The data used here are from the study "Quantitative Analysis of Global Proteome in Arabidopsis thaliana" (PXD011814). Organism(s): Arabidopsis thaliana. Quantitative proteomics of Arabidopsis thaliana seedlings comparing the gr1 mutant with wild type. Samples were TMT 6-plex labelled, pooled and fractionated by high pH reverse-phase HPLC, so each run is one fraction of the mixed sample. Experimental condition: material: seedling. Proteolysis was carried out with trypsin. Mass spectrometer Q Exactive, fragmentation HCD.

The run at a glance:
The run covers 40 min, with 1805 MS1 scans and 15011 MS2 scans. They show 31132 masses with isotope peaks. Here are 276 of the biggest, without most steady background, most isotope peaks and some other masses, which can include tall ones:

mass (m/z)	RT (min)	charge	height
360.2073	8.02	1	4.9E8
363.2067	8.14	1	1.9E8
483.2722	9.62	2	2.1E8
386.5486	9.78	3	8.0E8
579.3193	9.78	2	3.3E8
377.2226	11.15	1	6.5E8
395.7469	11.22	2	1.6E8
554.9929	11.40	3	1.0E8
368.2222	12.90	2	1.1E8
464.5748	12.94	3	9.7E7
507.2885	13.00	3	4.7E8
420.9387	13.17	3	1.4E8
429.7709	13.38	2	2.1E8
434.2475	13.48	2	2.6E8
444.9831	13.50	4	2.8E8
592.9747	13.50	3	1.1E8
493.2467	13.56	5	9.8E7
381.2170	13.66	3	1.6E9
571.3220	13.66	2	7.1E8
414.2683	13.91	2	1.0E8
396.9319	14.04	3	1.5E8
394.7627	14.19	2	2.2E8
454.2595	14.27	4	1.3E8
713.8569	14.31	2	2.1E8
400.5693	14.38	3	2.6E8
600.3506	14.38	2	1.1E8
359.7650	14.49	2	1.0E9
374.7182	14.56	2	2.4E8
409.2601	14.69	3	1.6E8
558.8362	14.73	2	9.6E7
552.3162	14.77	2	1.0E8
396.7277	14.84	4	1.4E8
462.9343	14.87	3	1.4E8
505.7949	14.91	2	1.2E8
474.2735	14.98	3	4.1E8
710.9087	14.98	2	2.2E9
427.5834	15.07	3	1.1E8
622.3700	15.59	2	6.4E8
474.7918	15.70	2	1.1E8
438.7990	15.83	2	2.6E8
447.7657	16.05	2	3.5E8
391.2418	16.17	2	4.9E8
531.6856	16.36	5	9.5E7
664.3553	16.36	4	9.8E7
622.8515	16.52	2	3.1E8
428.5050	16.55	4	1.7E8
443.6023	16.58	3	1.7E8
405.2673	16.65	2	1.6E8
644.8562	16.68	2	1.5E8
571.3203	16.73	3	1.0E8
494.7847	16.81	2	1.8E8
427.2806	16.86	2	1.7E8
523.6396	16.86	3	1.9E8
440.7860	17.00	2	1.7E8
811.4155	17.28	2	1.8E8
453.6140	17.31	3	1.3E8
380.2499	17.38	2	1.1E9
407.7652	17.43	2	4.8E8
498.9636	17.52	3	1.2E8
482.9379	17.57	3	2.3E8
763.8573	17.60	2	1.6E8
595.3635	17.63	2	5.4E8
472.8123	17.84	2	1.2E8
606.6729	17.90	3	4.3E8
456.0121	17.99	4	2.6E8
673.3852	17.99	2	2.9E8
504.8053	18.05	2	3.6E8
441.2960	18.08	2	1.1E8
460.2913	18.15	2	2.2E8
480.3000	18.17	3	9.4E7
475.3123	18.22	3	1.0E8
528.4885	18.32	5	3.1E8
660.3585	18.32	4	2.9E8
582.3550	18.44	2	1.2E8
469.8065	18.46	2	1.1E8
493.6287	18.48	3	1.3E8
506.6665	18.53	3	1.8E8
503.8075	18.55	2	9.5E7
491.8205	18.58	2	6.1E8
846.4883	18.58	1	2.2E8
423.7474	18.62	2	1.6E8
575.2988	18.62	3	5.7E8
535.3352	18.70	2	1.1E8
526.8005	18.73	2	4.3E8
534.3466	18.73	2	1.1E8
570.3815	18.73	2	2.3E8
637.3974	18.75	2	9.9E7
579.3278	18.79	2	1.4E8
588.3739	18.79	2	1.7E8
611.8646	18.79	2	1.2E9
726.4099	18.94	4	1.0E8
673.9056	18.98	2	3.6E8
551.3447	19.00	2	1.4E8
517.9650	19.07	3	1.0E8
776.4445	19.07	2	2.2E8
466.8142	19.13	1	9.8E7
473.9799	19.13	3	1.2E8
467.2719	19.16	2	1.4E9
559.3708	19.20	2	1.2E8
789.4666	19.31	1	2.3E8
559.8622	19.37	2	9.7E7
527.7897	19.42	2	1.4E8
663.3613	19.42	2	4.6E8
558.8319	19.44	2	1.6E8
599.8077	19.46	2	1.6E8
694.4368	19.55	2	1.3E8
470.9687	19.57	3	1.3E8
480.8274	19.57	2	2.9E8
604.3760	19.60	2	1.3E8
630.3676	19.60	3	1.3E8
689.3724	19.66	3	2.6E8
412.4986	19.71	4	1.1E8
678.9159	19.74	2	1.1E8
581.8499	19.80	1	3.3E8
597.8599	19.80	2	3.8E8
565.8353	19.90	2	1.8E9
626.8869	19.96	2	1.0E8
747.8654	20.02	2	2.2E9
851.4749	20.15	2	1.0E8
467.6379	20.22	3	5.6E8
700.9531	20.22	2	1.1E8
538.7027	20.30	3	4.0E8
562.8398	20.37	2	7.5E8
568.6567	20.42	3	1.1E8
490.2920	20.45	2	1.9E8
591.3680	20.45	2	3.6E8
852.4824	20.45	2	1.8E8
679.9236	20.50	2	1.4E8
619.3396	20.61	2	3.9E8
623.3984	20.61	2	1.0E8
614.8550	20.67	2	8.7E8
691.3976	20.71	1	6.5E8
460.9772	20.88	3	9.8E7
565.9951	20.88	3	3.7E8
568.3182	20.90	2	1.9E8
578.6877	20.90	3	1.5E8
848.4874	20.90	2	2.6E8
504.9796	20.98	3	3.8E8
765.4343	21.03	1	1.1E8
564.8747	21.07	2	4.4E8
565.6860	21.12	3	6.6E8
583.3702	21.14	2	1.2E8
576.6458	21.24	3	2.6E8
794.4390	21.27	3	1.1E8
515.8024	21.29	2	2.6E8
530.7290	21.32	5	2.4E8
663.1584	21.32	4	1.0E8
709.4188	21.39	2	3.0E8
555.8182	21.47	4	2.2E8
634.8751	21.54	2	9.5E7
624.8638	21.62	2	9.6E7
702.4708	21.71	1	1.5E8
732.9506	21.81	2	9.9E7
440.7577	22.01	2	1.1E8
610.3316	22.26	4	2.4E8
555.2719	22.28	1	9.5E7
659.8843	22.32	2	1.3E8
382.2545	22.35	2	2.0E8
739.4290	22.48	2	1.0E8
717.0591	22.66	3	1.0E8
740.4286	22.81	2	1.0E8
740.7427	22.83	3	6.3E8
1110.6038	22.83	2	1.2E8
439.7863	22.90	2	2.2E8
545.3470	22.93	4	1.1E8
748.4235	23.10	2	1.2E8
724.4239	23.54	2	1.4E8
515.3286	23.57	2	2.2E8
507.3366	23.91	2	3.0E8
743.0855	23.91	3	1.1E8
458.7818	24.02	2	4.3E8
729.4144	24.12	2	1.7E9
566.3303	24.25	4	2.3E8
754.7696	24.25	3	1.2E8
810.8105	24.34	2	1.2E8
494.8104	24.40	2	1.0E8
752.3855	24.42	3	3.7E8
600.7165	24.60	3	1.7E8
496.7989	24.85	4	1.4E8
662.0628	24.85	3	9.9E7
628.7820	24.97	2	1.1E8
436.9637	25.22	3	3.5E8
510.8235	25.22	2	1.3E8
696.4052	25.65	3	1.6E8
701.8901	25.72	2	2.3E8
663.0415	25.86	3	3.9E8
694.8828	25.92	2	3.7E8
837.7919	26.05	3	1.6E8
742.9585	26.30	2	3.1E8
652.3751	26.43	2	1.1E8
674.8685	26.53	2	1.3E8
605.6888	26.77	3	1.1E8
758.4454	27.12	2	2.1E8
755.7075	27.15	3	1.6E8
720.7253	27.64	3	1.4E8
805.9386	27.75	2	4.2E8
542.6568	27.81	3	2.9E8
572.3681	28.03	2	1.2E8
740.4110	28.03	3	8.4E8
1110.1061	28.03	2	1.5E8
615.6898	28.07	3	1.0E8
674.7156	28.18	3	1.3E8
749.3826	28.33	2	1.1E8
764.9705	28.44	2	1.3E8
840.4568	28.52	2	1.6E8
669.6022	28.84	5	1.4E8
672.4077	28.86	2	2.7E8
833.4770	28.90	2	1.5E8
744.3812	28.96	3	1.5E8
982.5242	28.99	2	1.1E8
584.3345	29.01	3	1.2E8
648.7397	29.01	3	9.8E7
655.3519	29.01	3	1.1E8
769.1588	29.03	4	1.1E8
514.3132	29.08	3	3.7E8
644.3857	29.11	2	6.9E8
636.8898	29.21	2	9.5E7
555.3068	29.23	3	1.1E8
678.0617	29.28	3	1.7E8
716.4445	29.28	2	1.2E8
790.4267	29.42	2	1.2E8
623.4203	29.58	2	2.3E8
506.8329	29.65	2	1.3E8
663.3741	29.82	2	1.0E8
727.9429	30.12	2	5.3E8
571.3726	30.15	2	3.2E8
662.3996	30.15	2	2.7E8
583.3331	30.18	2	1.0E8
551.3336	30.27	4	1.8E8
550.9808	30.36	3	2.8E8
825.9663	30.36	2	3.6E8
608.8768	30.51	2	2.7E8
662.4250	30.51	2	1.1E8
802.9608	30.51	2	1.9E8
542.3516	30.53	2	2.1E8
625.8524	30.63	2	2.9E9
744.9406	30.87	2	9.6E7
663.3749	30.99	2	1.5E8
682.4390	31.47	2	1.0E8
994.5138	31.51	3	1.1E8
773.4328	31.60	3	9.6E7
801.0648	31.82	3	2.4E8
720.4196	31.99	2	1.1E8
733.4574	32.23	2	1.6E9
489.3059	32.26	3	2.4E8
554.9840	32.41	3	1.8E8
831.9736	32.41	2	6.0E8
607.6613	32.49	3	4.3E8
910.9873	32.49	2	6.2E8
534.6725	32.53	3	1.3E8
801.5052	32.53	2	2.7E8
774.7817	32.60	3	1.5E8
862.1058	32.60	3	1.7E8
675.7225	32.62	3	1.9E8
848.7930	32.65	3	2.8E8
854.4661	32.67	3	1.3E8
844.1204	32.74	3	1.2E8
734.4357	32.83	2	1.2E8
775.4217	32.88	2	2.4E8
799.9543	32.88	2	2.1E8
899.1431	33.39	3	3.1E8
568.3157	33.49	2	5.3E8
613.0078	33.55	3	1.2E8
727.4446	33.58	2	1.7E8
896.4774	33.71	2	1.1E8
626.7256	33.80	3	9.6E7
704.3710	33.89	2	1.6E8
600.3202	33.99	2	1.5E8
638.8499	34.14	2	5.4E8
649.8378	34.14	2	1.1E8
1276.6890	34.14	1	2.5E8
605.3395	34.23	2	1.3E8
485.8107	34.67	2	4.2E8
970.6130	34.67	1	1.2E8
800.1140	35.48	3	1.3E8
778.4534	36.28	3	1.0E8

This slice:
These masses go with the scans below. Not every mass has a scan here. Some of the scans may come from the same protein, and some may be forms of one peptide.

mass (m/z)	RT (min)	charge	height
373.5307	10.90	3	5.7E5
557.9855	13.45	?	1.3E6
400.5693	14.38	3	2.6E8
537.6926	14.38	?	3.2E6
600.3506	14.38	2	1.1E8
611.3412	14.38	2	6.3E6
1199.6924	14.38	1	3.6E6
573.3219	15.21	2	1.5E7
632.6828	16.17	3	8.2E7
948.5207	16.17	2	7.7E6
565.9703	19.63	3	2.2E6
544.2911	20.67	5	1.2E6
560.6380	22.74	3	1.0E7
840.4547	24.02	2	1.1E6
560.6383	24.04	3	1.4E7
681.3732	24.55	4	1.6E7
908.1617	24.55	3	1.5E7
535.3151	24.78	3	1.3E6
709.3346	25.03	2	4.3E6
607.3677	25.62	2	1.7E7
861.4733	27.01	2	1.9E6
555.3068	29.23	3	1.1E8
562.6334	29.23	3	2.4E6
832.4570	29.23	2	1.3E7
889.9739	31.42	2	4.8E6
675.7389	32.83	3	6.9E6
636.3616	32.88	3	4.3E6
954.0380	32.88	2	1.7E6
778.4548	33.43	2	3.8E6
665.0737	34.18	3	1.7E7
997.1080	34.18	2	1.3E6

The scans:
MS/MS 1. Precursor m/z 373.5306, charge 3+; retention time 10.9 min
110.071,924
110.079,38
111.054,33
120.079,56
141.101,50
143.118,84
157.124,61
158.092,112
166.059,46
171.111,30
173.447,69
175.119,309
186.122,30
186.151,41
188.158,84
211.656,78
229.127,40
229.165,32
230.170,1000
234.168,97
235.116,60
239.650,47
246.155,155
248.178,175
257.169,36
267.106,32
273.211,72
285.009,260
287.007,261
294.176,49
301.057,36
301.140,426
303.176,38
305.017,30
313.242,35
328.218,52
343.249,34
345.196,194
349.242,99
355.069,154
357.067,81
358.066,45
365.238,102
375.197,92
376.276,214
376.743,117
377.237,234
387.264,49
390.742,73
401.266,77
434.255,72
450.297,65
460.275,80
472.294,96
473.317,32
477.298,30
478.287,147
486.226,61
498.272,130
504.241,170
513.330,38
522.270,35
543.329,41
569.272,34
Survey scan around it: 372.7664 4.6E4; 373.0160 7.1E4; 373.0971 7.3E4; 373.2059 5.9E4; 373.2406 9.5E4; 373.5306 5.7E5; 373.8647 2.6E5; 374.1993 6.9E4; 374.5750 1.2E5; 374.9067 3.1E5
Likeliest peptide: (tmt)-FTHEEAR
Match confidence: confident
Peaks accounted for: {"immonium H": 110.071, "immonium F": 120.079, "y1-NH3": 158.092, "y1": 175.119, "y2-NH3": 229.127, "intact tag": 230.170, "y2": 246.155, "a1": 349.242, "y3": 375.197, "b1": 377.237, "b2-H2O": 460.275, "b2": 478.287, "y4-H2O": 486.226, "y4": 504.241}

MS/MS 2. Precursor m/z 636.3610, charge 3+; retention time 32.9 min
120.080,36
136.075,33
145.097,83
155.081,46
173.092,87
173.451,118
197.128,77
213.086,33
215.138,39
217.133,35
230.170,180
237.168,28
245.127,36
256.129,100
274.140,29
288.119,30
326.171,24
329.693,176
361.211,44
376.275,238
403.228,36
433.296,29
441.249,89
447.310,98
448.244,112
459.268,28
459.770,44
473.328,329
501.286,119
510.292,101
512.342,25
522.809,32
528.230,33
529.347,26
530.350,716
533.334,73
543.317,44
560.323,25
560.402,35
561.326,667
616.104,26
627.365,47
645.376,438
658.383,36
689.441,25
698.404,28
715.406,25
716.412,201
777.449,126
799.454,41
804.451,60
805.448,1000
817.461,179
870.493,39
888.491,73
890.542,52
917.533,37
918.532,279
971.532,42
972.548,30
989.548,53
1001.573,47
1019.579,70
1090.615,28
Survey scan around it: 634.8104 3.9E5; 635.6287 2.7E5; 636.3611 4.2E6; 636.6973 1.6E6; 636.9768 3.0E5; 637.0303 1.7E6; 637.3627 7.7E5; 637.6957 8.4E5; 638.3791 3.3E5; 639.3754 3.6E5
Likeliest peptide: (tmt)-MSLPFITATADGPK(tmt)
Match confidence: confident
Peaks accounted for: {"immonium F": 120.080, "int(TA-CO)": 145.097, "int(GP)": 155.081, "int(TA)": 173.092, "int(IT-H2O)": 197.128, "int(IT)": 215.138, "int(PF-CO)": 217.133, "intact tag": 230.170, "y2++": 237.168, "int(PF)": 245.127, "int(TAT-H2O)": 256.129, "int(TAT)": 274.140, "int(TAD)": 288.119, "b1": 361.211, "y1": 376.275, "b2": 448.244, "y2": 473.328, "y3-H2O": 512.342, "y3": 530.350, "a3": 533.334, "b3-H2O": 543.317, "b3": 561.326, "y4-H2O": 627.365, "y4": 645.376, "b4": 658.383, "y5-H2O": 698.404, "y5": 716.412, "a5": 777.449, "y6-H2O": 799.454, "b5": 805.448, "y6": 817.461, "y7-H2O": 870.493, "y7": 888.491, "a6": 890.542, "b6": 918.532, "y8-H2O": 971.532, "y8": 989.548, "b7-H2O": 1001.573, "b7": 1019.579, "b8": 1090.615}

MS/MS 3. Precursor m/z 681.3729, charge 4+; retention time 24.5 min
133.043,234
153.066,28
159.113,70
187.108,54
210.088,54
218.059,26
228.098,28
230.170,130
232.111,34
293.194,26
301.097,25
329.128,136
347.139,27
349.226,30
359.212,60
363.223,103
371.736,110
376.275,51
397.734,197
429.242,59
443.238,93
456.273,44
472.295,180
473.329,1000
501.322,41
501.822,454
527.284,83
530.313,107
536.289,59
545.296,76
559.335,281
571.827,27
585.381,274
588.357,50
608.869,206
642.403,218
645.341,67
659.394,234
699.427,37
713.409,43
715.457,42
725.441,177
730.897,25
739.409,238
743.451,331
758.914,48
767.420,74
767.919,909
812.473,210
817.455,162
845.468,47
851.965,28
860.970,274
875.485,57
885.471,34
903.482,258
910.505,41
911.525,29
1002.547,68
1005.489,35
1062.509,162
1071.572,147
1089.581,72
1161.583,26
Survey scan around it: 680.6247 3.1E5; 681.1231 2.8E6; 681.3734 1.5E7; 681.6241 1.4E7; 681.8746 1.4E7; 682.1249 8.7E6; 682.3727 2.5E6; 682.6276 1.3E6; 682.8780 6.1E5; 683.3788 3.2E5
Likeliest peptide: (tmt)-EILGTC(cam)VSVGC(cam)TVDGK(tmt)DPK(tmt)
Match confidence: confident
Peaks accounted for: {"immonium C(cam)": 133.043, "int(VS-CO)": 159.113, "int(VS)": 187.108, "int(GC(cam))": 218.059, "intact tag": 230.170, "int(C(cam)VS-H2O)": 329.128, "int(C(cam)VS)": 347.139, "b1": 359.212, "y1": 376.275, "b2": 472.295, "y2": 473.329, "y5++": 501.822, "int(DGK(tmt))": 530.313, "y6++": 559.335, "b3": 585.381, "y3": 588.357, "y7++": 608.869, "b4": 642.403, "int(DGK(tmt)D)": 645.341, "y8++": 659.394, "a5": 715.457, "b5-H2O": 725.441, "y9-NH3++": 730.897, "y9++": 739.409, "b5": 743.451, "y10-H2O++": 758.914, "y10++": 767.919, "y11++": 817.455, "y12-H2O++": 851.965, "y12++": 860.970, "a6": 875.485, "b6-H2O": 885.471, "b6": 903.482, "y13++": 910.505, "b7": 1002.547, "b8-H2O": 1071.572, "b8": 1089.581}

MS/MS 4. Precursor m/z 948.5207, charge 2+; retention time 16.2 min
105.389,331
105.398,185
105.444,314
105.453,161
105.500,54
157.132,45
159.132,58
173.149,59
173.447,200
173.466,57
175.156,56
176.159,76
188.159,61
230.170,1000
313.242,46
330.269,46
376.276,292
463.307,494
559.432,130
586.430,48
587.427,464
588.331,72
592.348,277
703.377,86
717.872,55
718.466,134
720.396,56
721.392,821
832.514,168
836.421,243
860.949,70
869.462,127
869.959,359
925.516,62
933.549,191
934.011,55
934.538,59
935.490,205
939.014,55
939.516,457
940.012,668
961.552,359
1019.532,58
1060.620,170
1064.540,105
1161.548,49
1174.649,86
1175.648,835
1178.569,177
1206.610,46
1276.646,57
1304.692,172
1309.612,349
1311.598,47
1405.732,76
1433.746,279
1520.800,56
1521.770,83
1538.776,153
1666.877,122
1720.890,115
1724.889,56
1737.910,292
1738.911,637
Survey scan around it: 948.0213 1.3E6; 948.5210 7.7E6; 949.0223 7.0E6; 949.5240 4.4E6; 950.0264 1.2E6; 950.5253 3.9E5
Likeliest peptide: (tmt)-K(tmt)MNEVDEESK(tmt)
Match confidence: confident
Peaks accounted for: {"intact tag": 230.170, "y1": 376.276, "y2": 463.307, "a1": 559.432, "b1": 587.427, "b6++": 588.331, "y3": 592.348, "y4-H2O": 703.377, "b2": 718.466, "y4": 721.392, "b3": 832.514, "y5": 836.421, "y6": 935.490, "prec-H2O++": 939.516, "prec-NH3++": 940.012, "b4": 961.552, "b5": 1060.620, "y7": 1064.540, "y8-NH3": 1161.548, "b6": 1175.648, "y8": 1178.569, "b7": 1304.692, "y9": 1309.612, "a8": 1405.732, "b8": 1433.746}

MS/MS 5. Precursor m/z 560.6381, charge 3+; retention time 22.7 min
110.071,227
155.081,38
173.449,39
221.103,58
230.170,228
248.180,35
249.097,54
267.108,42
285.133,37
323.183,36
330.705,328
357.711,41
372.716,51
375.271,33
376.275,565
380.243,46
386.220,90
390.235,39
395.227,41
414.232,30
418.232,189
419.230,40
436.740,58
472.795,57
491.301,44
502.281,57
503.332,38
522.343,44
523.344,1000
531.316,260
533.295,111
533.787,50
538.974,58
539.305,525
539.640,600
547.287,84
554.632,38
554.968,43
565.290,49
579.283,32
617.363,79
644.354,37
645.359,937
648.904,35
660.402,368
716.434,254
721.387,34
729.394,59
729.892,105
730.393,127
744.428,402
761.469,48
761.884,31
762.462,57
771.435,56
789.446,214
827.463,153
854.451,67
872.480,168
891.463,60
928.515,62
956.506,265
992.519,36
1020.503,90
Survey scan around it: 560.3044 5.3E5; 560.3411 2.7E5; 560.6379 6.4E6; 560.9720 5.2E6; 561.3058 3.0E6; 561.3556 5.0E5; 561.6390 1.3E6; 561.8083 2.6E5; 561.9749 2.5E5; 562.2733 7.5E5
Likeliest peptide: (tmt)-GMLNVM(ox)EHFK(tmt)
Match confidence: confident
Peaks accounted for: {"immonium H": 110.071, "intact tag": 230.170, "int(EH-H2O)": 249.097, "int(EH)": 267.108, "int(HF)": 285.133, "y3++": 330.705, "y1": 376.275, "y4-H2O++": 386.220, "a2": 390.235, "y4++": 395.227, "b2": 418.232, "y2": 523.344, "b3": 531.316, "prec-CH4SO+++": 539.305, "prec-CH4SO+++ M+1": 539.640, "prec-H2O+++": 554.632, "prec-NH3+++": 554.968, "b8++": 579.283, "a4": 617.363, "b4": 645.359, "y3": 660.402, "a5": 716.434, "b5": 744.428, "y4-H2O": 771.435, "y4": 789.446, "b6-CH4SO": 827.463, "y5-CH4SO": 872.480, "b6": 891.463, "b7-CH4SO": 956.506, "b7": 1020.503}

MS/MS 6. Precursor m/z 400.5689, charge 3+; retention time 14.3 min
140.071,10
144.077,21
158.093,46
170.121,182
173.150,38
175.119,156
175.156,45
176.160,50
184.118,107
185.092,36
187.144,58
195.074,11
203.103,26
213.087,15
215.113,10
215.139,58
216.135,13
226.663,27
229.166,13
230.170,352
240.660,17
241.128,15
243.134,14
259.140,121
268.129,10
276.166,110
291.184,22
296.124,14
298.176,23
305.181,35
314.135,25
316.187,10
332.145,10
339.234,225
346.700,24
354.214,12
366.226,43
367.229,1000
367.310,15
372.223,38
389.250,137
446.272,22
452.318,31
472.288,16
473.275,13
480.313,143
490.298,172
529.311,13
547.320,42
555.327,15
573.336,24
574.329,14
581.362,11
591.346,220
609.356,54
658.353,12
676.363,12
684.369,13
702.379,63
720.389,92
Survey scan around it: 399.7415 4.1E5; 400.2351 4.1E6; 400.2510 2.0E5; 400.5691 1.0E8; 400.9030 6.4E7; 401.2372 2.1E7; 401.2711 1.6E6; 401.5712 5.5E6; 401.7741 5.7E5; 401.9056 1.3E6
Likeliest peptide: (tmt)-HIETTLTR
Match confidence: confident
Peaks accounted for: {"y1-NH3": 158.093, "y1": 175.119, "b1++": 184.118, "int(TT-H2O)": 185.092, "int(TL-CO)": 187.144, "int(TT)": 203.103, "int(TL)": 215.139, "intact tag": 230.170, "b2++": 240.660, "int(IE)": 243.134, "y2-NH3": 259.140, "y2": 276.166, "int(TTL-H2O)": 298.176, "b3++": 305.181, "int(ETT-H2O)": 314.135, "int(TTL)": 316.187, "int(ETT)": 332.145, "a1": 339.234, "b4-H2O++": 346.700, "b1": 367.229, "y3-NH3": 372.223, "y3": 389.250, "a2": 452.318, "y4-H2O": 472.288, "y4-NH3": 473.275, "b2": 480.313, "y4": 490.298, "y5-H2O": 573.336, "a3": 581.362, "y5": 591.346, "b3": 609.356, "y6-H2O": 702.379, "y6": 720.389}

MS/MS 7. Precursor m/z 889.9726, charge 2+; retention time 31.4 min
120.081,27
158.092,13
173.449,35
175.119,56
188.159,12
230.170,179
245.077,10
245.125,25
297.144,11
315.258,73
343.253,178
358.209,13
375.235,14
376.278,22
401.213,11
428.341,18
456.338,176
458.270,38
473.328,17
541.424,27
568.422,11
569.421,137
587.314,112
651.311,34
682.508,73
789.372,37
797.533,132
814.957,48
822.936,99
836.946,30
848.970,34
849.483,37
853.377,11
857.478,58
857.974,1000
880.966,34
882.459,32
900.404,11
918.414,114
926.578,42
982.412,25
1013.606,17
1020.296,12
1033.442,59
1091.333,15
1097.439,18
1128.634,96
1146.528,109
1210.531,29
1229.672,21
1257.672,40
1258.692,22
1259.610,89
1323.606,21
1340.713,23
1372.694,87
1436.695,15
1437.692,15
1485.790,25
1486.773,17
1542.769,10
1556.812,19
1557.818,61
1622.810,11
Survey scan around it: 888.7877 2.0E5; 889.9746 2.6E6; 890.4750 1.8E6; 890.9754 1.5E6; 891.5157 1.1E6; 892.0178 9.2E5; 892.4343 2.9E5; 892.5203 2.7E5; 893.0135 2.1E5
Likeliest peptide: (tmt)-LLILDESDEM(ox)LSR
Match confidence: confident
Peaks accounted for: {"y1-NH3": 158.092, "y1": 175.119, "intact tag": 230.170, "y2-NH3": 245.125, "a1": 315.258, "b1": 343.253, "y3-NH3": 358.209, "y3": 375.235, "a2": 428.341, "b2": 456.338, "y4-CH4SO": 458.270, "a3": 541.424, "b3": 569.421, "y5-CH4SO": 587.314, "y5": 651.311, "b4": 682.508, "y7-CH4SO": 789.372, "b5": 797.533, "y7": 853.377, "prec-CH4SO++": 857.974, "prec-H2O++": 880.966, "y8-CH4SO": 918.414, "b6": 926.578, "y8": 982.412, "b7": 1013.606, "y9-CH4SO": 1033.442, "y9": 1097.439, "b8": 1128.634, "y10-CH4SO": 1146.528, "y10": 1210.531, "b9": 1257.672, "y11-CH4SO": 1259.610, "y11": 1323.606, "b10-CH4SO": 1340.713, "y12-CH4SO": 1372.694, "y12": 1436.695, "y12 M+1": 1437.692}

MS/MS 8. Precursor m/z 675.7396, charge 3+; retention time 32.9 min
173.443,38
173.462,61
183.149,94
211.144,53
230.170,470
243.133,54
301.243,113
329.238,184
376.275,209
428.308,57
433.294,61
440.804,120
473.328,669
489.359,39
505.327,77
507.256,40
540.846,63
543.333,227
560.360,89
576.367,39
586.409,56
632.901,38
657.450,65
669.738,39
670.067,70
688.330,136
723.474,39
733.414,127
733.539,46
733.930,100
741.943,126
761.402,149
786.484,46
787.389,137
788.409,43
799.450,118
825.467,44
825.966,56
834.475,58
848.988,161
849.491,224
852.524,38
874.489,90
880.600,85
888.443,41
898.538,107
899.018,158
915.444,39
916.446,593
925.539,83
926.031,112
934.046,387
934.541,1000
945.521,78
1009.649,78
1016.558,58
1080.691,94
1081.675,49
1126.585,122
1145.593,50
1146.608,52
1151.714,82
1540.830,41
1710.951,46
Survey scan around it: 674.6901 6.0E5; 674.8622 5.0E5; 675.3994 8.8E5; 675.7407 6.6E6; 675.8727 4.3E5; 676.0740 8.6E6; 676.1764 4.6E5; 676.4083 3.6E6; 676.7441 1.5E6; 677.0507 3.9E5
Likeliest peptide: (tmt)-VVDW(diox)LAAEFK(tmt)K(tmt)
Match confidence: probable
Peaks accounted for: {"intact tag": 230.170, "a1": 301.243, "b1": 329.238, "y1": 376.275, "b2": 428.308, "y3++": 440.804, "y4++": 505.327, "y5++": 540.846, "b3": 543.333, "y6++": 576.367, "y7++": 632.901, "prec-H2O+++": 669.738, "prec-NH3+++": 670.067, "y8-NH3++": 733.414, "y2": 733.539, "y8++": 741.943, "b4": 761.402, "y9++": 799.450, "b10++": 825.467, "b10++ M+1": 825.966, "y10++": 848.988, "y10++ M+1": 849.491, "b5": 874.489, "y3": 880.600, "b6": 945.521, "y4": 1009.649, "b7": 1016.558, "y5": 1080.691, "b8": 1145.593, "y6": 1151.714}

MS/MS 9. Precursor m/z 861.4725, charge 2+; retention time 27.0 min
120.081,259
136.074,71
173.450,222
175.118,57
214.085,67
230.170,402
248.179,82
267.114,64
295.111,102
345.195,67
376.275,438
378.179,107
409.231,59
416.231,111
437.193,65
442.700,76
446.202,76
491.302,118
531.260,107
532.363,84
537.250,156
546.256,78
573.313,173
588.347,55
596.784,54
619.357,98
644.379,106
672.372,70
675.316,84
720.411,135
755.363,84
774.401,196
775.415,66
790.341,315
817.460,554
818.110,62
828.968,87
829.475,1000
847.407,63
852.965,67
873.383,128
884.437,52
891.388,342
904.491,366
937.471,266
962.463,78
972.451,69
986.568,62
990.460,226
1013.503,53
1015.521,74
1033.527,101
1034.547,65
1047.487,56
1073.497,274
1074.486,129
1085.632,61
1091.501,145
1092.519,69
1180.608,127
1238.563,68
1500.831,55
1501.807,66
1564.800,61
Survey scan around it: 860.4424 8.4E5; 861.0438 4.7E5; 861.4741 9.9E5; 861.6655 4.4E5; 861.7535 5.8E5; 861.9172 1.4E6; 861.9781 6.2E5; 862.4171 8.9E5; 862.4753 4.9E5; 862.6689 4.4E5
Likeliest peptide: (tmt)-DLDVM(ox)EELGVK(tmt)
Match confidence: possible
Peaks accounted for: {"intact tag": 230.170, "b1": 345.195, "y1": 376.275, "y3": 532.363, "b3": 573.313, "a4": 644.379, "b4": 672.372, "prec-CH4SO++": 829.475, "prec-NH3++": 852.965, "y7-CH4SO": 986.568, "y7-NH3": 1033.527, "y8-CH4SO": 1085.632}

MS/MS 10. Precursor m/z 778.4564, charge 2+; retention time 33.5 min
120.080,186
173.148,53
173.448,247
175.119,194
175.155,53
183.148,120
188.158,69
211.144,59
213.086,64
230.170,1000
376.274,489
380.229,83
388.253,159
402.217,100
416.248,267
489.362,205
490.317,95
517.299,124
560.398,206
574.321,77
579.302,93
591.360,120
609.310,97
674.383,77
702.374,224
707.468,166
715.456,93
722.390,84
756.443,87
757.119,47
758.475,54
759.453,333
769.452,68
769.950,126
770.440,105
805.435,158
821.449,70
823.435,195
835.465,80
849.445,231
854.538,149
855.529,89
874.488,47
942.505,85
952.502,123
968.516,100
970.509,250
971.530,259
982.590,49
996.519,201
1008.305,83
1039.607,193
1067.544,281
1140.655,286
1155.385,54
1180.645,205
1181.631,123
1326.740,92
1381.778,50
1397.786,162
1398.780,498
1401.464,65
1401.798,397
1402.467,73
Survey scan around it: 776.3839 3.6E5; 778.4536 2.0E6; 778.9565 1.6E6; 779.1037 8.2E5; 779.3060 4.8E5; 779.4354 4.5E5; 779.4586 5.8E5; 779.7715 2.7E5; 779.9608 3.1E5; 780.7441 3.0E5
Likeliest peptide: (tmt)-WTGQFFALK(tmt)
Match confidence: confident
Peaks accounted for: {"immonium F": 120.080, "intact tag": 230.170, "y1": 376.274, "a1": 388.253, "b1": 416.248, "y2": 489.362, "b2": 517.299, "y3": 560.398, "b3": 574.321, "a4": 674.383, "b4": 702.374, "y4": 707.468, "prec-H2O++": 769.452, "prec-NH3++": 769.950, "a5": 821.449, "b5": 849.445, "y5": 854.538, "a6": 968.516, "y6": 982.590, "b6": 996.519, "y7": 1039.607, "b7": 1067.544, "y8": 1140.655, "b8": 1180.645}

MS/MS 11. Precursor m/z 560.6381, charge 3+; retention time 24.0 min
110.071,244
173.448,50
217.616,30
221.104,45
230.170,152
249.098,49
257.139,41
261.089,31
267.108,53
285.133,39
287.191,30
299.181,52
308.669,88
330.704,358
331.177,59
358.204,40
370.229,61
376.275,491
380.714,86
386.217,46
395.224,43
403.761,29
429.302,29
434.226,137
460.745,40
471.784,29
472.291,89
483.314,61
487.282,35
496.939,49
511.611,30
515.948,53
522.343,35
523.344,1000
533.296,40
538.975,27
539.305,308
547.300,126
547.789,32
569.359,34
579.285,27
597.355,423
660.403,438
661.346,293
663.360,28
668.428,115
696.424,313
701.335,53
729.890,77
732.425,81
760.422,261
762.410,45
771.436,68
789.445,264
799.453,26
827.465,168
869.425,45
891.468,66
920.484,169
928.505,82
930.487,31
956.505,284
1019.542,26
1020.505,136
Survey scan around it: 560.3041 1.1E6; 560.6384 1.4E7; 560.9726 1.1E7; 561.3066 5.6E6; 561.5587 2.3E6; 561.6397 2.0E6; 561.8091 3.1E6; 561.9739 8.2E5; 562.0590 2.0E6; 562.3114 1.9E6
The same precursor as scan 5. A modification may sit on another residue here, which would move the fragments between the two sites. Shared peaks include that scan's b7, b8++, y1, y2, y3, y3++, y4 and y4++.
Likeliest peptide: (tmt)-GM(ox)LNVMEHFK(tmt)
Match confidence: confident
Peaks accounted for: {"immonium H": 110.071, "intact tag": 230.170, "int(EH-H2O)": 249.098, "int(HF-CO)": 257.139, "int(ME)": 261.089, "int(EH)": 267.108, "int(HF)": 285.133, "b1": 287.191, "y3++": 330.704, "b2-CH4SO": 370.229, "y1": 376.275, "y4-H2O++": 386.217, "y4++": 395.224, "b2": 434.226, "y5++": 460.745, "b3-CH4SO": 483.314, "y2": 523.344, "prec-CH4SO+++": 539.305, "b8++": 579.285, "b4-CH4SO": 597.355, "y3": 660.403, "b5-CH4SO": 696.424, "a5": 732.425, "b5": 760.422, "y4-H2O": 771.436, "y4": 789.445, "b6-CH4SO": 827.465, "b6": 891.468, "y5": 920.484, "b7-CH4SO": 956.505, "b7": 1020.505}

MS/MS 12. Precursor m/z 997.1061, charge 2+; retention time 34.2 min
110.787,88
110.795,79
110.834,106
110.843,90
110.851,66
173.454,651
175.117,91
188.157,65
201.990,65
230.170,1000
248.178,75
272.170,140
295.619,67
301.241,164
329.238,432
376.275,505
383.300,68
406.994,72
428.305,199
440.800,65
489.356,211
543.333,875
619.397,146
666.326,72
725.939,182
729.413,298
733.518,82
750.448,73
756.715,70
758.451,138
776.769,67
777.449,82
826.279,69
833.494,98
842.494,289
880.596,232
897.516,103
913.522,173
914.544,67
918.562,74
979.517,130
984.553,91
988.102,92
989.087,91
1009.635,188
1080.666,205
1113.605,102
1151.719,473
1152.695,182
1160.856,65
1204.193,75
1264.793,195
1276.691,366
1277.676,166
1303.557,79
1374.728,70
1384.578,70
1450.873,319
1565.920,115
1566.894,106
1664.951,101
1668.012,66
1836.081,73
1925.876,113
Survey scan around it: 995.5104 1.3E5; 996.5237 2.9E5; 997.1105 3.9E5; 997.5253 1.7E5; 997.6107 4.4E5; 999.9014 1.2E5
Compared with scan 8, the neutral mass is about 32.00 Da lighter. The peaks in common include scan 8's b1, b2, b3, y1, y3, y4 and y6. Shifted by that mass: scan 8's b4 to 729.413, b5 to 842.494, b6 to 913.522, b7 to 984.553, b8 to 1113.605.
Likeliest peptide: (tmt)-VVDWLAAEFK(tmt)K(tmt)
Match confidence: confident
Peaks accounted for: {"intact tag": 230.170, "a1": 301.241, "b1": 329.238, "y1": 376.275, "b2": 428.305, "b3": 543.333, "y8++": 725.939, "b4": 729.413, "y2": 733.518, "b5": 842.494, "y3": 880.596, "b6": 913.522, "b7": 984.553, "prec-H2O++": 988.102, "y4": 1009.635, "y5": 1080.666, "b8": 1113.605, "y6": 1151.719, "y7": 1264.793, "y8": 1450.873, "y9": 1565.920, "y10": 1664.951}

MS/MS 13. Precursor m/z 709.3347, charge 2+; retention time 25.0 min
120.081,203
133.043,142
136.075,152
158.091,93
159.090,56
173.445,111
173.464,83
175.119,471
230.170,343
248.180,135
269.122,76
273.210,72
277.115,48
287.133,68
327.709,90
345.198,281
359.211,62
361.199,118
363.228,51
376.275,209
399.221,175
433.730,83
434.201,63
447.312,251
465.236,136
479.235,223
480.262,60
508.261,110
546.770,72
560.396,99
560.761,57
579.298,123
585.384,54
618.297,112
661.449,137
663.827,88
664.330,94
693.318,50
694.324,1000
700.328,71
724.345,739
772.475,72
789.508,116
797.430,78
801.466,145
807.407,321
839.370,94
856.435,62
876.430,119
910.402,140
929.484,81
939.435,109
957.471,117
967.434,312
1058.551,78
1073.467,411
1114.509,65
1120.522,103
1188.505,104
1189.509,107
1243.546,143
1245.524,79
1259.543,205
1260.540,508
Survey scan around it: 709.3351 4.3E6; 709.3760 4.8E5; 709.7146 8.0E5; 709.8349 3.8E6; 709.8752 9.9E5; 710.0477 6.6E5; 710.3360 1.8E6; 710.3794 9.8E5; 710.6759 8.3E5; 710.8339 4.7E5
Likeliest peptide: (tmt)-DYADLC(cam)FER
Match confidence: confident
Peaks accounted for: {"immonium F": 120.081, "immonium C(cam)": 133.043, "immonium Y": 136.075, "y1-NH3": 158.091, "y1": 175.119, "intact tag": 230.170, "y2-NH3": 287.133, "b1": 345.198, "y3-NH3": 434.201, "a2": 480.262, "b2": 508.261, "b3": 579.298, "b4": 694.324, "prec-H2O++": 700.328, "y5": 724.345, "b5": 807.407, "y6": 839.370, "y7": 910.402, "b6": 967.434, "y8": 1073.467, "b7": 1114.509, "b8": 1243.546}

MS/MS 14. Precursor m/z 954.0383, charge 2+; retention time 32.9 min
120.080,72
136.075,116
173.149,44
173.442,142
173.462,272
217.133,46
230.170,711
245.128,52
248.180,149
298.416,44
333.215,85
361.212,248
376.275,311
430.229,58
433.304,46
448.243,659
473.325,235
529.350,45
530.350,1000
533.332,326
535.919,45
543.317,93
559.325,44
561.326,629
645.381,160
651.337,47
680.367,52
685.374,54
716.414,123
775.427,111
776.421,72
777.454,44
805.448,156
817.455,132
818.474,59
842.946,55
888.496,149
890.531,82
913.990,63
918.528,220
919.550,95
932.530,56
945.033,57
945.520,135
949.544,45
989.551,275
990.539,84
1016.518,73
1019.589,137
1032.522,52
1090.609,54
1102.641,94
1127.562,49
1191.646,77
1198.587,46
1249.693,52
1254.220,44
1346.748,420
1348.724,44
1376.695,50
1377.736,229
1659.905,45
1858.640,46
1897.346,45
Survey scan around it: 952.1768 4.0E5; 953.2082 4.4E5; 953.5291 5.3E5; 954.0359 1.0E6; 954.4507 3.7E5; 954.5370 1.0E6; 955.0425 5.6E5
The same neutral mass as scan 2, in a different charge state and at about the same time. Recurring here: scan 2's y1, y2, y3, y4, y5, y6, y7 and y8.
Likeliest peptide: (tmt)-MSLPFITATADGPK(tmt)
Match confidence: confident
Peaks accounted for: {"immonium F": 120.080, "int(PF-CO)": 217.133, "intact tag": 230.170, "int(PF)": 245.128, "a1": 333.215, "b1": 361.212, "y1": 376.275, "b2-H2O": 430.229, "b2": 448.243, "y2": 473.325, "y3": 530.350, "a3": 533.332, "b3-H2O": 543.317, "b3": 561.326, "y4": 645.381, "y5": 716.414, "a5": 777.454, "b5": 805.448, "y6": 817.455, "y7": 888.496, "a6": 890.531, "b6": 918.528, "prec-H2O++": 945.033, "prec-NH3++": 945.520, "y8": 989.551, "b7": 1019.589, "b8": 1090.609, "y9": 1102.641, "b9": 1191.646, "y10": 1249.693, "y11": 1346.748, "b11": 1377.736}

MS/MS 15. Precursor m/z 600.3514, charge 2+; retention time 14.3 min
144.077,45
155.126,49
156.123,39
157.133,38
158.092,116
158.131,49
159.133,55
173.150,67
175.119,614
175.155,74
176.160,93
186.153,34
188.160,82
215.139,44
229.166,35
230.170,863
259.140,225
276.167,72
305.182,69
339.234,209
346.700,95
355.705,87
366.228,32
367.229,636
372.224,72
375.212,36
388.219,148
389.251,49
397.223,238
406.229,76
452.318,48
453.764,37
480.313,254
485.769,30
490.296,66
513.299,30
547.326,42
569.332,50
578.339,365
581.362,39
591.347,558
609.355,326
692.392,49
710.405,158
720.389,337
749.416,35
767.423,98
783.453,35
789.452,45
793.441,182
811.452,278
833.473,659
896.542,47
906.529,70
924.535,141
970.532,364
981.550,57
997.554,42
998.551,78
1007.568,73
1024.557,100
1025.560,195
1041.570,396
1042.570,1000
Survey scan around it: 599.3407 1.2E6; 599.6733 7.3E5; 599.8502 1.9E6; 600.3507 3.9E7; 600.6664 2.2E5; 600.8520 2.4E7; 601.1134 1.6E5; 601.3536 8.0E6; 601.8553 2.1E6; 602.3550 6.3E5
The same neutral mass as scan 6, in a different charge state and at about the same time. The peaks in common include scan 6's b2, b3, y1, y2, y3, y4, y5 and y6.
Likeliest peptide: (tmt)-HIETTLTR
Match confidence: confident
Peaks accounted for: {"y1-NH3": 158.092, "y1": 175.119, "int(TL)": 215.139, "intact tag": 230.170, "y2-NH3": 259.140, "y2": 276.167, "a1": 339.234, "b4-H2O++": 346.700, "b4++": 355.705, "b1": 367.229, "y3-NH3": 372.224, "y3": 389.251, "b5-H2O++": 397.223, "b5++": 406.229, "a2": 452.318, "b6-H2O++": 453.764, "b2": 480.313, "y4": 490.296, "b7++": 513.299, "a3": 581.362, "y5": 591.347, "b3": 609.355, "b4-H2O": 692.392, "b4": 710.405, "y6": 720.389, "a5": 783.453, "b5-H2O": 793.441, "b5": 811.452, "y7": 833.473, "a6": 896.542, "b6-H2O": 906.529, "b6": 924.535, "b7-H2O": 1007.568}

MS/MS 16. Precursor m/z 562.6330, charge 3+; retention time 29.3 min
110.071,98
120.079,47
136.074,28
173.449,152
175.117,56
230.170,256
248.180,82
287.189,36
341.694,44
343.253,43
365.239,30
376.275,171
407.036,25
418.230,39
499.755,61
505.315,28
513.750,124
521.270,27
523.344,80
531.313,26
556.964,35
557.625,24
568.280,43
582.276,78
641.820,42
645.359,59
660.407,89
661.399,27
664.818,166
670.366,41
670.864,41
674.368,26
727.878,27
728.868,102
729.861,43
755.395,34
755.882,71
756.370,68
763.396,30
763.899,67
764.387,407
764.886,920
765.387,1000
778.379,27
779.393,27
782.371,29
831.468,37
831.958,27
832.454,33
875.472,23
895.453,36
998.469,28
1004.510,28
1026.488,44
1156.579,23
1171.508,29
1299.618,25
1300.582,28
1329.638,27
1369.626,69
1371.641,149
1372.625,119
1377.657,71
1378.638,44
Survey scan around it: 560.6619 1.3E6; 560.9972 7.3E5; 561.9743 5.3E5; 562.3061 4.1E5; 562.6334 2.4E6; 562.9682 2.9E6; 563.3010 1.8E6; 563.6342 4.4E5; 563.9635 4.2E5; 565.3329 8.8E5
Likeliest peptide: (tmt)-GMLNVMEHFK(tmt) with a sodium ion in place of a proton (+21.982 Da); the site is not settled
Match confidence: possible
Peaks accounted for: {"immonium H": 110.071, "immonium F": 120.079, "intact tag": 230.170, "b1": 287.189, "y1": 376.275, "b2": 418.230, "y6++": 521.270, "y2": 523.344, "b3": 531.313, "prec-NH3+++": 556.964, "b8++": 582.276, "b4": 645.359, "y3": 660.407, "b6": 875.472, "b7": 1026.488}

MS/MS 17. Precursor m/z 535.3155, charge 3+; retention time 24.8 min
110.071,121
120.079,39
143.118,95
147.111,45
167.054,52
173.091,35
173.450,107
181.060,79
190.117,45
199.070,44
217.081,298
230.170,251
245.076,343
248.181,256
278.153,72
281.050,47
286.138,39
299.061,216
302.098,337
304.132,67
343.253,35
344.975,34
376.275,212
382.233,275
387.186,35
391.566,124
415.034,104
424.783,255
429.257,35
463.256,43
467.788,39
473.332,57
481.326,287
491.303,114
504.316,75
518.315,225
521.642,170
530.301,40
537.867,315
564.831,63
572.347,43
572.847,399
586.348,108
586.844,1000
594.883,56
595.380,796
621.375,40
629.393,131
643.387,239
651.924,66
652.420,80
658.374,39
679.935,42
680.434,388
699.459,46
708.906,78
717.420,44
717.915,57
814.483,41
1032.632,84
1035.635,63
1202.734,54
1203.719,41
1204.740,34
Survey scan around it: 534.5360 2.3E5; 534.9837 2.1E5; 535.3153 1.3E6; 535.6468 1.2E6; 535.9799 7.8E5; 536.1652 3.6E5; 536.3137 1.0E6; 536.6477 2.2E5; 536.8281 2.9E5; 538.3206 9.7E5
Likeliest peptide: DEGIDLLK(tmt)DK(tmt)
Match confidence: confident
Peaks accounted for: {"a2": 217.081, "intact tag": 230.170, "b2": 245.076, "int(GID)": 286.138, "b3": 302.098, "y1": 376.275, "y3++": 424.783, "y4++": 481.326, "y2": 491.303, "y5++": 537.867, "y6++": 595.380, "y7++": 651.924, "y7++ M+1": 652.420, "y8++": 680.434, "int(DLLK(tmt))": 699.459}

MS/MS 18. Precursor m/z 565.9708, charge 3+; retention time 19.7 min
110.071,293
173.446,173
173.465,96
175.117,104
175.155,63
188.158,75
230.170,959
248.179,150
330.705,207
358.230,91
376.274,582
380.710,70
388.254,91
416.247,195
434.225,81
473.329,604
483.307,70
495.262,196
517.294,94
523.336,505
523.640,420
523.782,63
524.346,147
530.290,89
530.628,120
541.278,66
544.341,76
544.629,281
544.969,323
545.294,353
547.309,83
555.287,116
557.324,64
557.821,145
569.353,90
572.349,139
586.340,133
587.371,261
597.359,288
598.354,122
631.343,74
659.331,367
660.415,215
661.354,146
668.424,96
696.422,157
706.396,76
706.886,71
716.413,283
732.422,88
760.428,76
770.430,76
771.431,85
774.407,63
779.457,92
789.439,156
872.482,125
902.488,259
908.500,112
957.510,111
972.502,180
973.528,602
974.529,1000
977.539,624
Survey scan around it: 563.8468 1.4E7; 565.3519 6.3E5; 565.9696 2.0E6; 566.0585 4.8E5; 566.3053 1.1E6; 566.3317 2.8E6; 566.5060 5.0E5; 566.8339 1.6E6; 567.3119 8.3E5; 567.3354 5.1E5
Relative to scan 5, the neutral mass is about 16.00 Da heavier. The peaks in common include scan 5's y1, y2, y3++ and y4. Moved by the same mass: that scan's b2 to 434.225, b3 to 547.309, b4 to 661.354, b5 to 760.428.
Likeliest peptide: (tmt)-GM(ox)LNVM(ox)EHFK(tmt)
Match confidence: confident
Peaks accounted for: {"immonium H": 110.071, "intact tag": 230.170, "y3++": 330.705, "y1": 376.274, "b2": 434.225, "y2": 523.336, "b3": 547.309, "b4": 661.354, "b5-CH4SO": 696.422, "a5": 732.422, "b5": 760.428, "y4-H2O": 771.431, "y4": 789.439, "y5-CH4SO": 872.482, "b7-CH4SO": 972.502}

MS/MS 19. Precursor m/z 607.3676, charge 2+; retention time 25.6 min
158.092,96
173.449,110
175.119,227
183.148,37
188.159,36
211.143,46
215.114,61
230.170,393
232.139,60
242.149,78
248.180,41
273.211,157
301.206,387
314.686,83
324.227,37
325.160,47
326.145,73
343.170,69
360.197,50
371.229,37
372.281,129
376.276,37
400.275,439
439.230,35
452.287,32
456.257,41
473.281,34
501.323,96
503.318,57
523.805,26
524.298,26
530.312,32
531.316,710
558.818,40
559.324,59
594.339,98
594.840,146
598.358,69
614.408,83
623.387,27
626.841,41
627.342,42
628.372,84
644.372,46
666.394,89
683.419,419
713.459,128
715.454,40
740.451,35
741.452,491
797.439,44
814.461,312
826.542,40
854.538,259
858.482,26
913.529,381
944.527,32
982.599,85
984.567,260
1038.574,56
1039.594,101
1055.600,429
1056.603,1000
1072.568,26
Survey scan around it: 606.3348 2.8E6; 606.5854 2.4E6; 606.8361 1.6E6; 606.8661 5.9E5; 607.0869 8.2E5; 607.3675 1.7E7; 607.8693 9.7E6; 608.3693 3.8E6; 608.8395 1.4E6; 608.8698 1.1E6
Likeliest peptide: (tmt)-AVMPILQGR
Match confidence: confident
Peaks accounted for: {"y1-NH3": 158.092, "y1": 175.119, "int(PI-CO)": 183.148, "int(PI)": 211.143, "y2-NH3": 215.114, "intact tag": 230.170, "y2": 232.139, "int(LQ)": 242.149, "a1": 273.211, "b1": 301.206, "int(PIL)": 324.227, "y3-NH3": 343.170, "y3": 360.197, "a2": 372.281, "b2": 400.275, "int(PILQ)": 452.287, "y4-NH3": 456.257, "y4": 473.281, "a3": 503.318, "b3": 531.316, "prec-H2O++": 598.358, "b4": 628.372, "y6-NH3": 666.394, "y6": 683.419, "a5": 713.459, "b5": 741.452, "y7-NH3": 797.439, "y7": 814.461, "a6": 826.542, "b6": 854.538, "y8": 913.529, "b7": 982.599}

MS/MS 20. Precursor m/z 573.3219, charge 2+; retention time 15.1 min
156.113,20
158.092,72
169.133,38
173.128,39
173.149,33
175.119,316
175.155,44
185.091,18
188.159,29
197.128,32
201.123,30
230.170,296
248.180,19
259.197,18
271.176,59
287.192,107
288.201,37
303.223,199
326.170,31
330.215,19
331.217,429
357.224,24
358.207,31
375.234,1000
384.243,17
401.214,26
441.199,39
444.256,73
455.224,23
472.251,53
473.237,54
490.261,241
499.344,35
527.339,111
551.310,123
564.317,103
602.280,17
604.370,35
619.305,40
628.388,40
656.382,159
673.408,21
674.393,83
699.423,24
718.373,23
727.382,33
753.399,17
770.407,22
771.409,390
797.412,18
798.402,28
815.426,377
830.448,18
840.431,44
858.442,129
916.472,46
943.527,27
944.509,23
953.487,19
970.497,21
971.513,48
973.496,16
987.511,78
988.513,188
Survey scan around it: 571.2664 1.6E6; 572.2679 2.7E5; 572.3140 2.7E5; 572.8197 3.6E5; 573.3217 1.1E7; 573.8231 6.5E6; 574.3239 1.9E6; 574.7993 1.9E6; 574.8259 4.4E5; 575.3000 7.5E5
Likeliest peptide: (tmt)-TPVEN(deam)SLR
Match confidence: confident
Peaks accounted for: {"y1-NH3": 158.092, "int(PV-CO)": 169.133, "int(SL-CO)": 173.128, "y1": 175.119, "int(PV)": 197.128, "int(SL)": 201.123, "intact tag": 230.170, "y2-NH3": 271.176, "y2": 288.201, "a1": 303.223, "int(PVE)": 326.170, "b1": 331.217, "y3-H2O": 357.224, "y3-NH3": 358.207, "y3": 375.234, "int(PVEN(deam))": 441.199, "y4-H2O": 472.251, "y4-NH3": 473.237, "y4": 490.261, "a3": 499.344, "b3": 527.339, "prec-H2O++": 564.317, "y5-NH3": 602.280, "y5": 619.305, "a4": 628.388, "b4": 656.382, "y6": 718.373, "b5-H2O": 753.399, "b5": 771.409, "y7-H2O": 797.412, "y7-NH3": 798.402, "y7": 815.426, "a6": 830.448, "b6-H2O": 840.431, "b6": 858.442}

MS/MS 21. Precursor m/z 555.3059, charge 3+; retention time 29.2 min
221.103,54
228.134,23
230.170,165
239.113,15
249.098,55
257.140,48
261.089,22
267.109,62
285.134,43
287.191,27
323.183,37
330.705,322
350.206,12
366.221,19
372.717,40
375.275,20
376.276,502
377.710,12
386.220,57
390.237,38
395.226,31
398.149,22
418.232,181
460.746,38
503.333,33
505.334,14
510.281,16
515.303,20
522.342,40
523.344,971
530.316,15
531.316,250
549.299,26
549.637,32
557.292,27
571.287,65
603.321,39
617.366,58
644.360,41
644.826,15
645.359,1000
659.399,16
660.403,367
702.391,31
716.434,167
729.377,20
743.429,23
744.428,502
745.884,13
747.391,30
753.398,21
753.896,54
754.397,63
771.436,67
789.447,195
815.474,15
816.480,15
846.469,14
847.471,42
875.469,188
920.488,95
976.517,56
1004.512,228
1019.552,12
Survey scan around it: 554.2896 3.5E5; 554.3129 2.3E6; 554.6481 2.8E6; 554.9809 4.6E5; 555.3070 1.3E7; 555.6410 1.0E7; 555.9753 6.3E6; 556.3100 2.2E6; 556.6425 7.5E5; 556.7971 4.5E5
Against scan 5, the neutral mass is about 16.00 Da lighter. Shared peaks include scan 5's b4, b5, y1, y2, y3, y3++, y4 and y4++. Shifted by that mass, divided by the ion's charge: that scan's b6 to 875.469, b7 to 1004.512, b8++ to 571.287.
Likeliest peptide: (tmt)-GMLNVMEHFK(tmt)
Match confidence: confident
Peaks accounted for: {"int(LN)": 228.134, "intact tag": 230.170, "int(EH-CO)": 239.113, "int(EH-H2O)": 249.098, "int(HF-CO)": 257.140, "int(ME)": 261.089, "int(EH)": 267.109, "int(HF)": 285.134, "b1": 287.191, "y3++": 330.705, "y1": 376.276, "y4-H2O++": 386.220, "a2": 390.237, "y4++": 395.226, "int(MEH)": 398.149, "b2": 418.232, "y5++": 460.746, "y2-H2O": 505.334, "y6++": 510.281, "y2": 523.344, "b3": 531.316, "prec-H2O+++": 549.299, "prec-NH3+++": 549.637, "b8++": 571.287, "a4": 617.366, "b9++": 644.826, "b4": 645.359, "y3": 660.403, "a5": 716.434, "b5": 744.428, "y4-H2O": 771.436, "y4": 789.447, "a6": 847.471, "b6": 875.469, "y5": 920.488, "a7": 976.517, "b7": 1004.512, "y6": 1019.552}

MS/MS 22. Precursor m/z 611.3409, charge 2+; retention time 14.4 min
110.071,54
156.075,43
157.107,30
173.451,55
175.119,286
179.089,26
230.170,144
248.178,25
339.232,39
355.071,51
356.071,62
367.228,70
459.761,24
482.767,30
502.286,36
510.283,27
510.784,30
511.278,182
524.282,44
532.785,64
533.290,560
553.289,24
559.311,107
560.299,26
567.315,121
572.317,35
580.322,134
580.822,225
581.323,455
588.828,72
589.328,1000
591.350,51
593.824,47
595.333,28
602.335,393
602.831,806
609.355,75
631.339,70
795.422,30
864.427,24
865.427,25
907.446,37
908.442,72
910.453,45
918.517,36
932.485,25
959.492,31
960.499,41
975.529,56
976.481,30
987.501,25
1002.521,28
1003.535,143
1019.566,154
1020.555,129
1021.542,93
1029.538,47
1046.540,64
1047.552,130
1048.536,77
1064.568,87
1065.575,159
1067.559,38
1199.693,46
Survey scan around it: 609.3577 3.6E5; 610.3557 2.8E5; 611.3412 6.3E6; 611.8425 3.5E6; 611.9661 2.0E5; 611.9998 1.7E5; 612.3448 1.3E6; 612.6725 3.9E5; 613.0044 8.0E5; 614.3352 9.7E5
Likeliest peptide: no peptide assigned

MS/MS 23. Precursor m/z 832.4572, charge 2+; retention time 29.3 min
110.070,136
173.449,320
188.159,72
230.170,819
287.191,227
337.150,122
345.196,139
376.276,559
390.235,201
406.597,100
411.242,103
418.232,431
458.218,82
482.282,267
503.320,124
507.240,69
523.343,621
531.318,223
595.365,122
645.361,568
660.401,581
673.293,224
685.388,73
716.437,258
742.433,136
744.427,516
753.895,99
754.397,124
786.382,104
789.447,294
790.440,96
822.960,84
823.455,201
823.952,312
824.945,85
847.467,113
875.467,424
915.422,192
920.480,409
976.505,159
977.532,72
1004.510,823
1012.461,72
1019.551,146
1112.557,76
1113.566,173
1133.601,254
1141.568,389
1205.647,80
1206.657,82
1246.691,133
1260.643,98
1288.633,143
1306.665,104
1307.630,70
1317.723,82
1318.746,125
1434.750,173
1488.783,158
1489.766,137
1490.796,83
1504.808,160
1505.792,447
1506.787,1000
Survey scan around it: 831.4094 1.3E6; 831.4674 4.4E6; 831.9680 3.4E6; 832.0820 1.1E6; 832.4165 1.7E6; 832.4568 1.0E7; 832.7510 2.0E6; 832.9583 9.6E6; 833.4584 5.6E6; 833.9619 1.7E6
The same neutral mass as scan 21, in a different charge state and at about the same time. Shared peaks include scan 21's b6, b7, y1, y2, y3, y4, y5 and y6.
Likeliest peptide: (tmt)-GMLNVMEHFK(tmt)
Match confidence: confident
Peaks accounted for: {"immonium H": 110.070, "intact tag": 230.170, "b1": 287.191, "y1": 376.276, "a2": 390.235, "b2": 418.232, "a3": 503.320, "y2": 523.343, "b3": 531.318, "b4": 645.361, "y3": 660.401, "a5": 716.437, "b5": 744.427, "y4": 789.447, "prec-H2O++": 823.455, "prec-NH3++": 823.952, "a6": 847.467, "b6": 875.467, "y5": 920.480, "b7": 1004.510, "y6": 1019.551, "a8": 1113.566, "y7": 1133.601, "b8": 1141.568, "y8": 1246.691, "a9": 1260.643, "b9": 1288.633}

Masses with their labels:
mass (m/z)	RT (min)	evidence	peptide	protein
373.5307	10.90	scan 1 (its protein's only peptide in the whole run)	(tmt)-FTHEEAR	PRP8A (or a close relative) (rests on one peptide)
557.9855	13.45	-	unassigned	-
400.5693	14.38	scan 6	(tmt)-HIETTLTR	HSP70-6 (or a close relative)
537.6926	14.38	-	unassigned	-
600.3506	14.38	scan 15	(tmt)-HIETTLTR	HSP70-6 (or a close relative)
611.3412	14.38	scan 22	unassigned	-
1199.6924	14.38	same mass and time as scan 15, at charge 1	(tmt)-HIETTLTR	HSP70-6 (or a close relative)
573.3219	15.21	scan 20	(tmt)-TPVEN(deam)SLR	HSP70-6 (or a close relative)
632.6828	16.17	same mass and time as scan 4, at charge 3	(tmt)-K(tmt)MNEVDEESK(tmt)	HSP70-6
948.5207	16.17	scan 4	(tmt)-K(tmt)MNEVDEESK(tmt)	HSP70-6
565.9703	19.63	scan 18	(tmt)-GM(ox)LNVM(ox)EHFK(tmt)	TGG2
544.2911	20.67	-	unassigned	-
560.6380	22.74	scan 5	(tmt)-GMLNVM(ox)EHFK(tmt)	TGG2
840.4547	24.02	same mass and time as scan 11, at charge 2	(tmt)-GM(ox)LNVMEHFK(tmt)	TGG2
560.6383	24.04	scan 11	(tmt)-GM(ox)LNVMEHFK(tmt)	TGG2
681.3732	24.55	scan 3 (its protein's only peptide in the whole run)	(tmt)-EILGTC(cam)VSVGC(cam)TVDGK(tmt)DPK(tmt)	RPL12A (or a close relative) (rests on one peptide)
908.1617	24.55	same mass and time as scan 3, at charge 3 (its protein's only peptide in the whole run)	(tmt)-EILGTC(cam)VSVGC(cam)TVDGK(tmt)DPK(tmt)	RPL12A (or a close relative) (rests on one peptide)
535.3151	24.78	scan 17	DEGIDLLK(tmt)DK(tmt)	HSP70-6 (or a close relative)
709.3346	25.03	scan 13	(tmt)-DYADLC(cam)FER	TGG2
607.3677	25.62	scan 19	(tmt)-AVMPILQGR	EIF4A3
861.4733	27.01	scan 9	(tmt)-DLDVM(ox)EELGVK(tmt) (only a guess)	TGG2, if the peptide is right
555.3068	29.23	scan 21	(tmt)-GMLNVMEHFK(tmt)	TGG2
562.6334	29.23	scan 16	(tmt)-GMLNVMEHFK(tmt) with a sodium ion in place of a proton (+21.982 Da); the site is not settled (only a guess)	TGG2, if the peptide is right
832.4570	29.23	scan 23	(tmt)-GMLNVMEHFK(tmt)	TGG2
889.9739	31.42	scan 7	(tmt)-LLILDESDEM(ox)LSR	EIF4A3
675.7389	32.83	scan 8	(tmt)-VVDW(diox)LAAEFK(tmt)K(tmt)	HSP70-6
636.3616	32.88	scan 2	(tmt)-MSLPFITATADGPK(tmt)	HSP70-6 (or a close relative)
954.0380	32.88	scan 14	(tmt)-MSLPFITATADGPK(tmt)	HSP70-6 (or a close relative)
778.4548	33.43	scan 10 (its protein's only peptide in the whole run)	(tmt)-WTGQFFALK(tmt)	MKK2 (rests on one peptide)
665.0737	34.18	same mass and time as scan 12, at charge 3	(tmt)-VVDWLAAEFK(tmt)K(tmt)	HSP70-6
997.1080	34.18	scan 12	(tmt)-VVDWLAAEFK(tmt)K(tmt)	HSP70-6

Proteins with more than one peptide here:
- Scans 2, 4, 6, 8, 12, 14, 15, 17 and 20: 6 peptides of Heat shock 70 kDa protein 6, chloroplastic (HSP70-6, Q9STW6). These scans cover residues 152-161, 307-327, 352-373 and 389-396 of its 718 residues. 4 of the peptides could also come from a close relative.
- Scans 5, 11, 13, 18, 21 and 23: 2 peptides of Myrosinase 2 (TGG2, Q9C5C2). These scans cover residues 196-204 and 409-418 of its 547 residues. Scans 9 and 16 may belong here too.
- Scans 7 and 19: 2 peptides of Eukaryotic initiation factor 4A-III homolog (EIF4A3, Q94A52). These scans cover residues 65-73 and 180-192 of its 408 residues.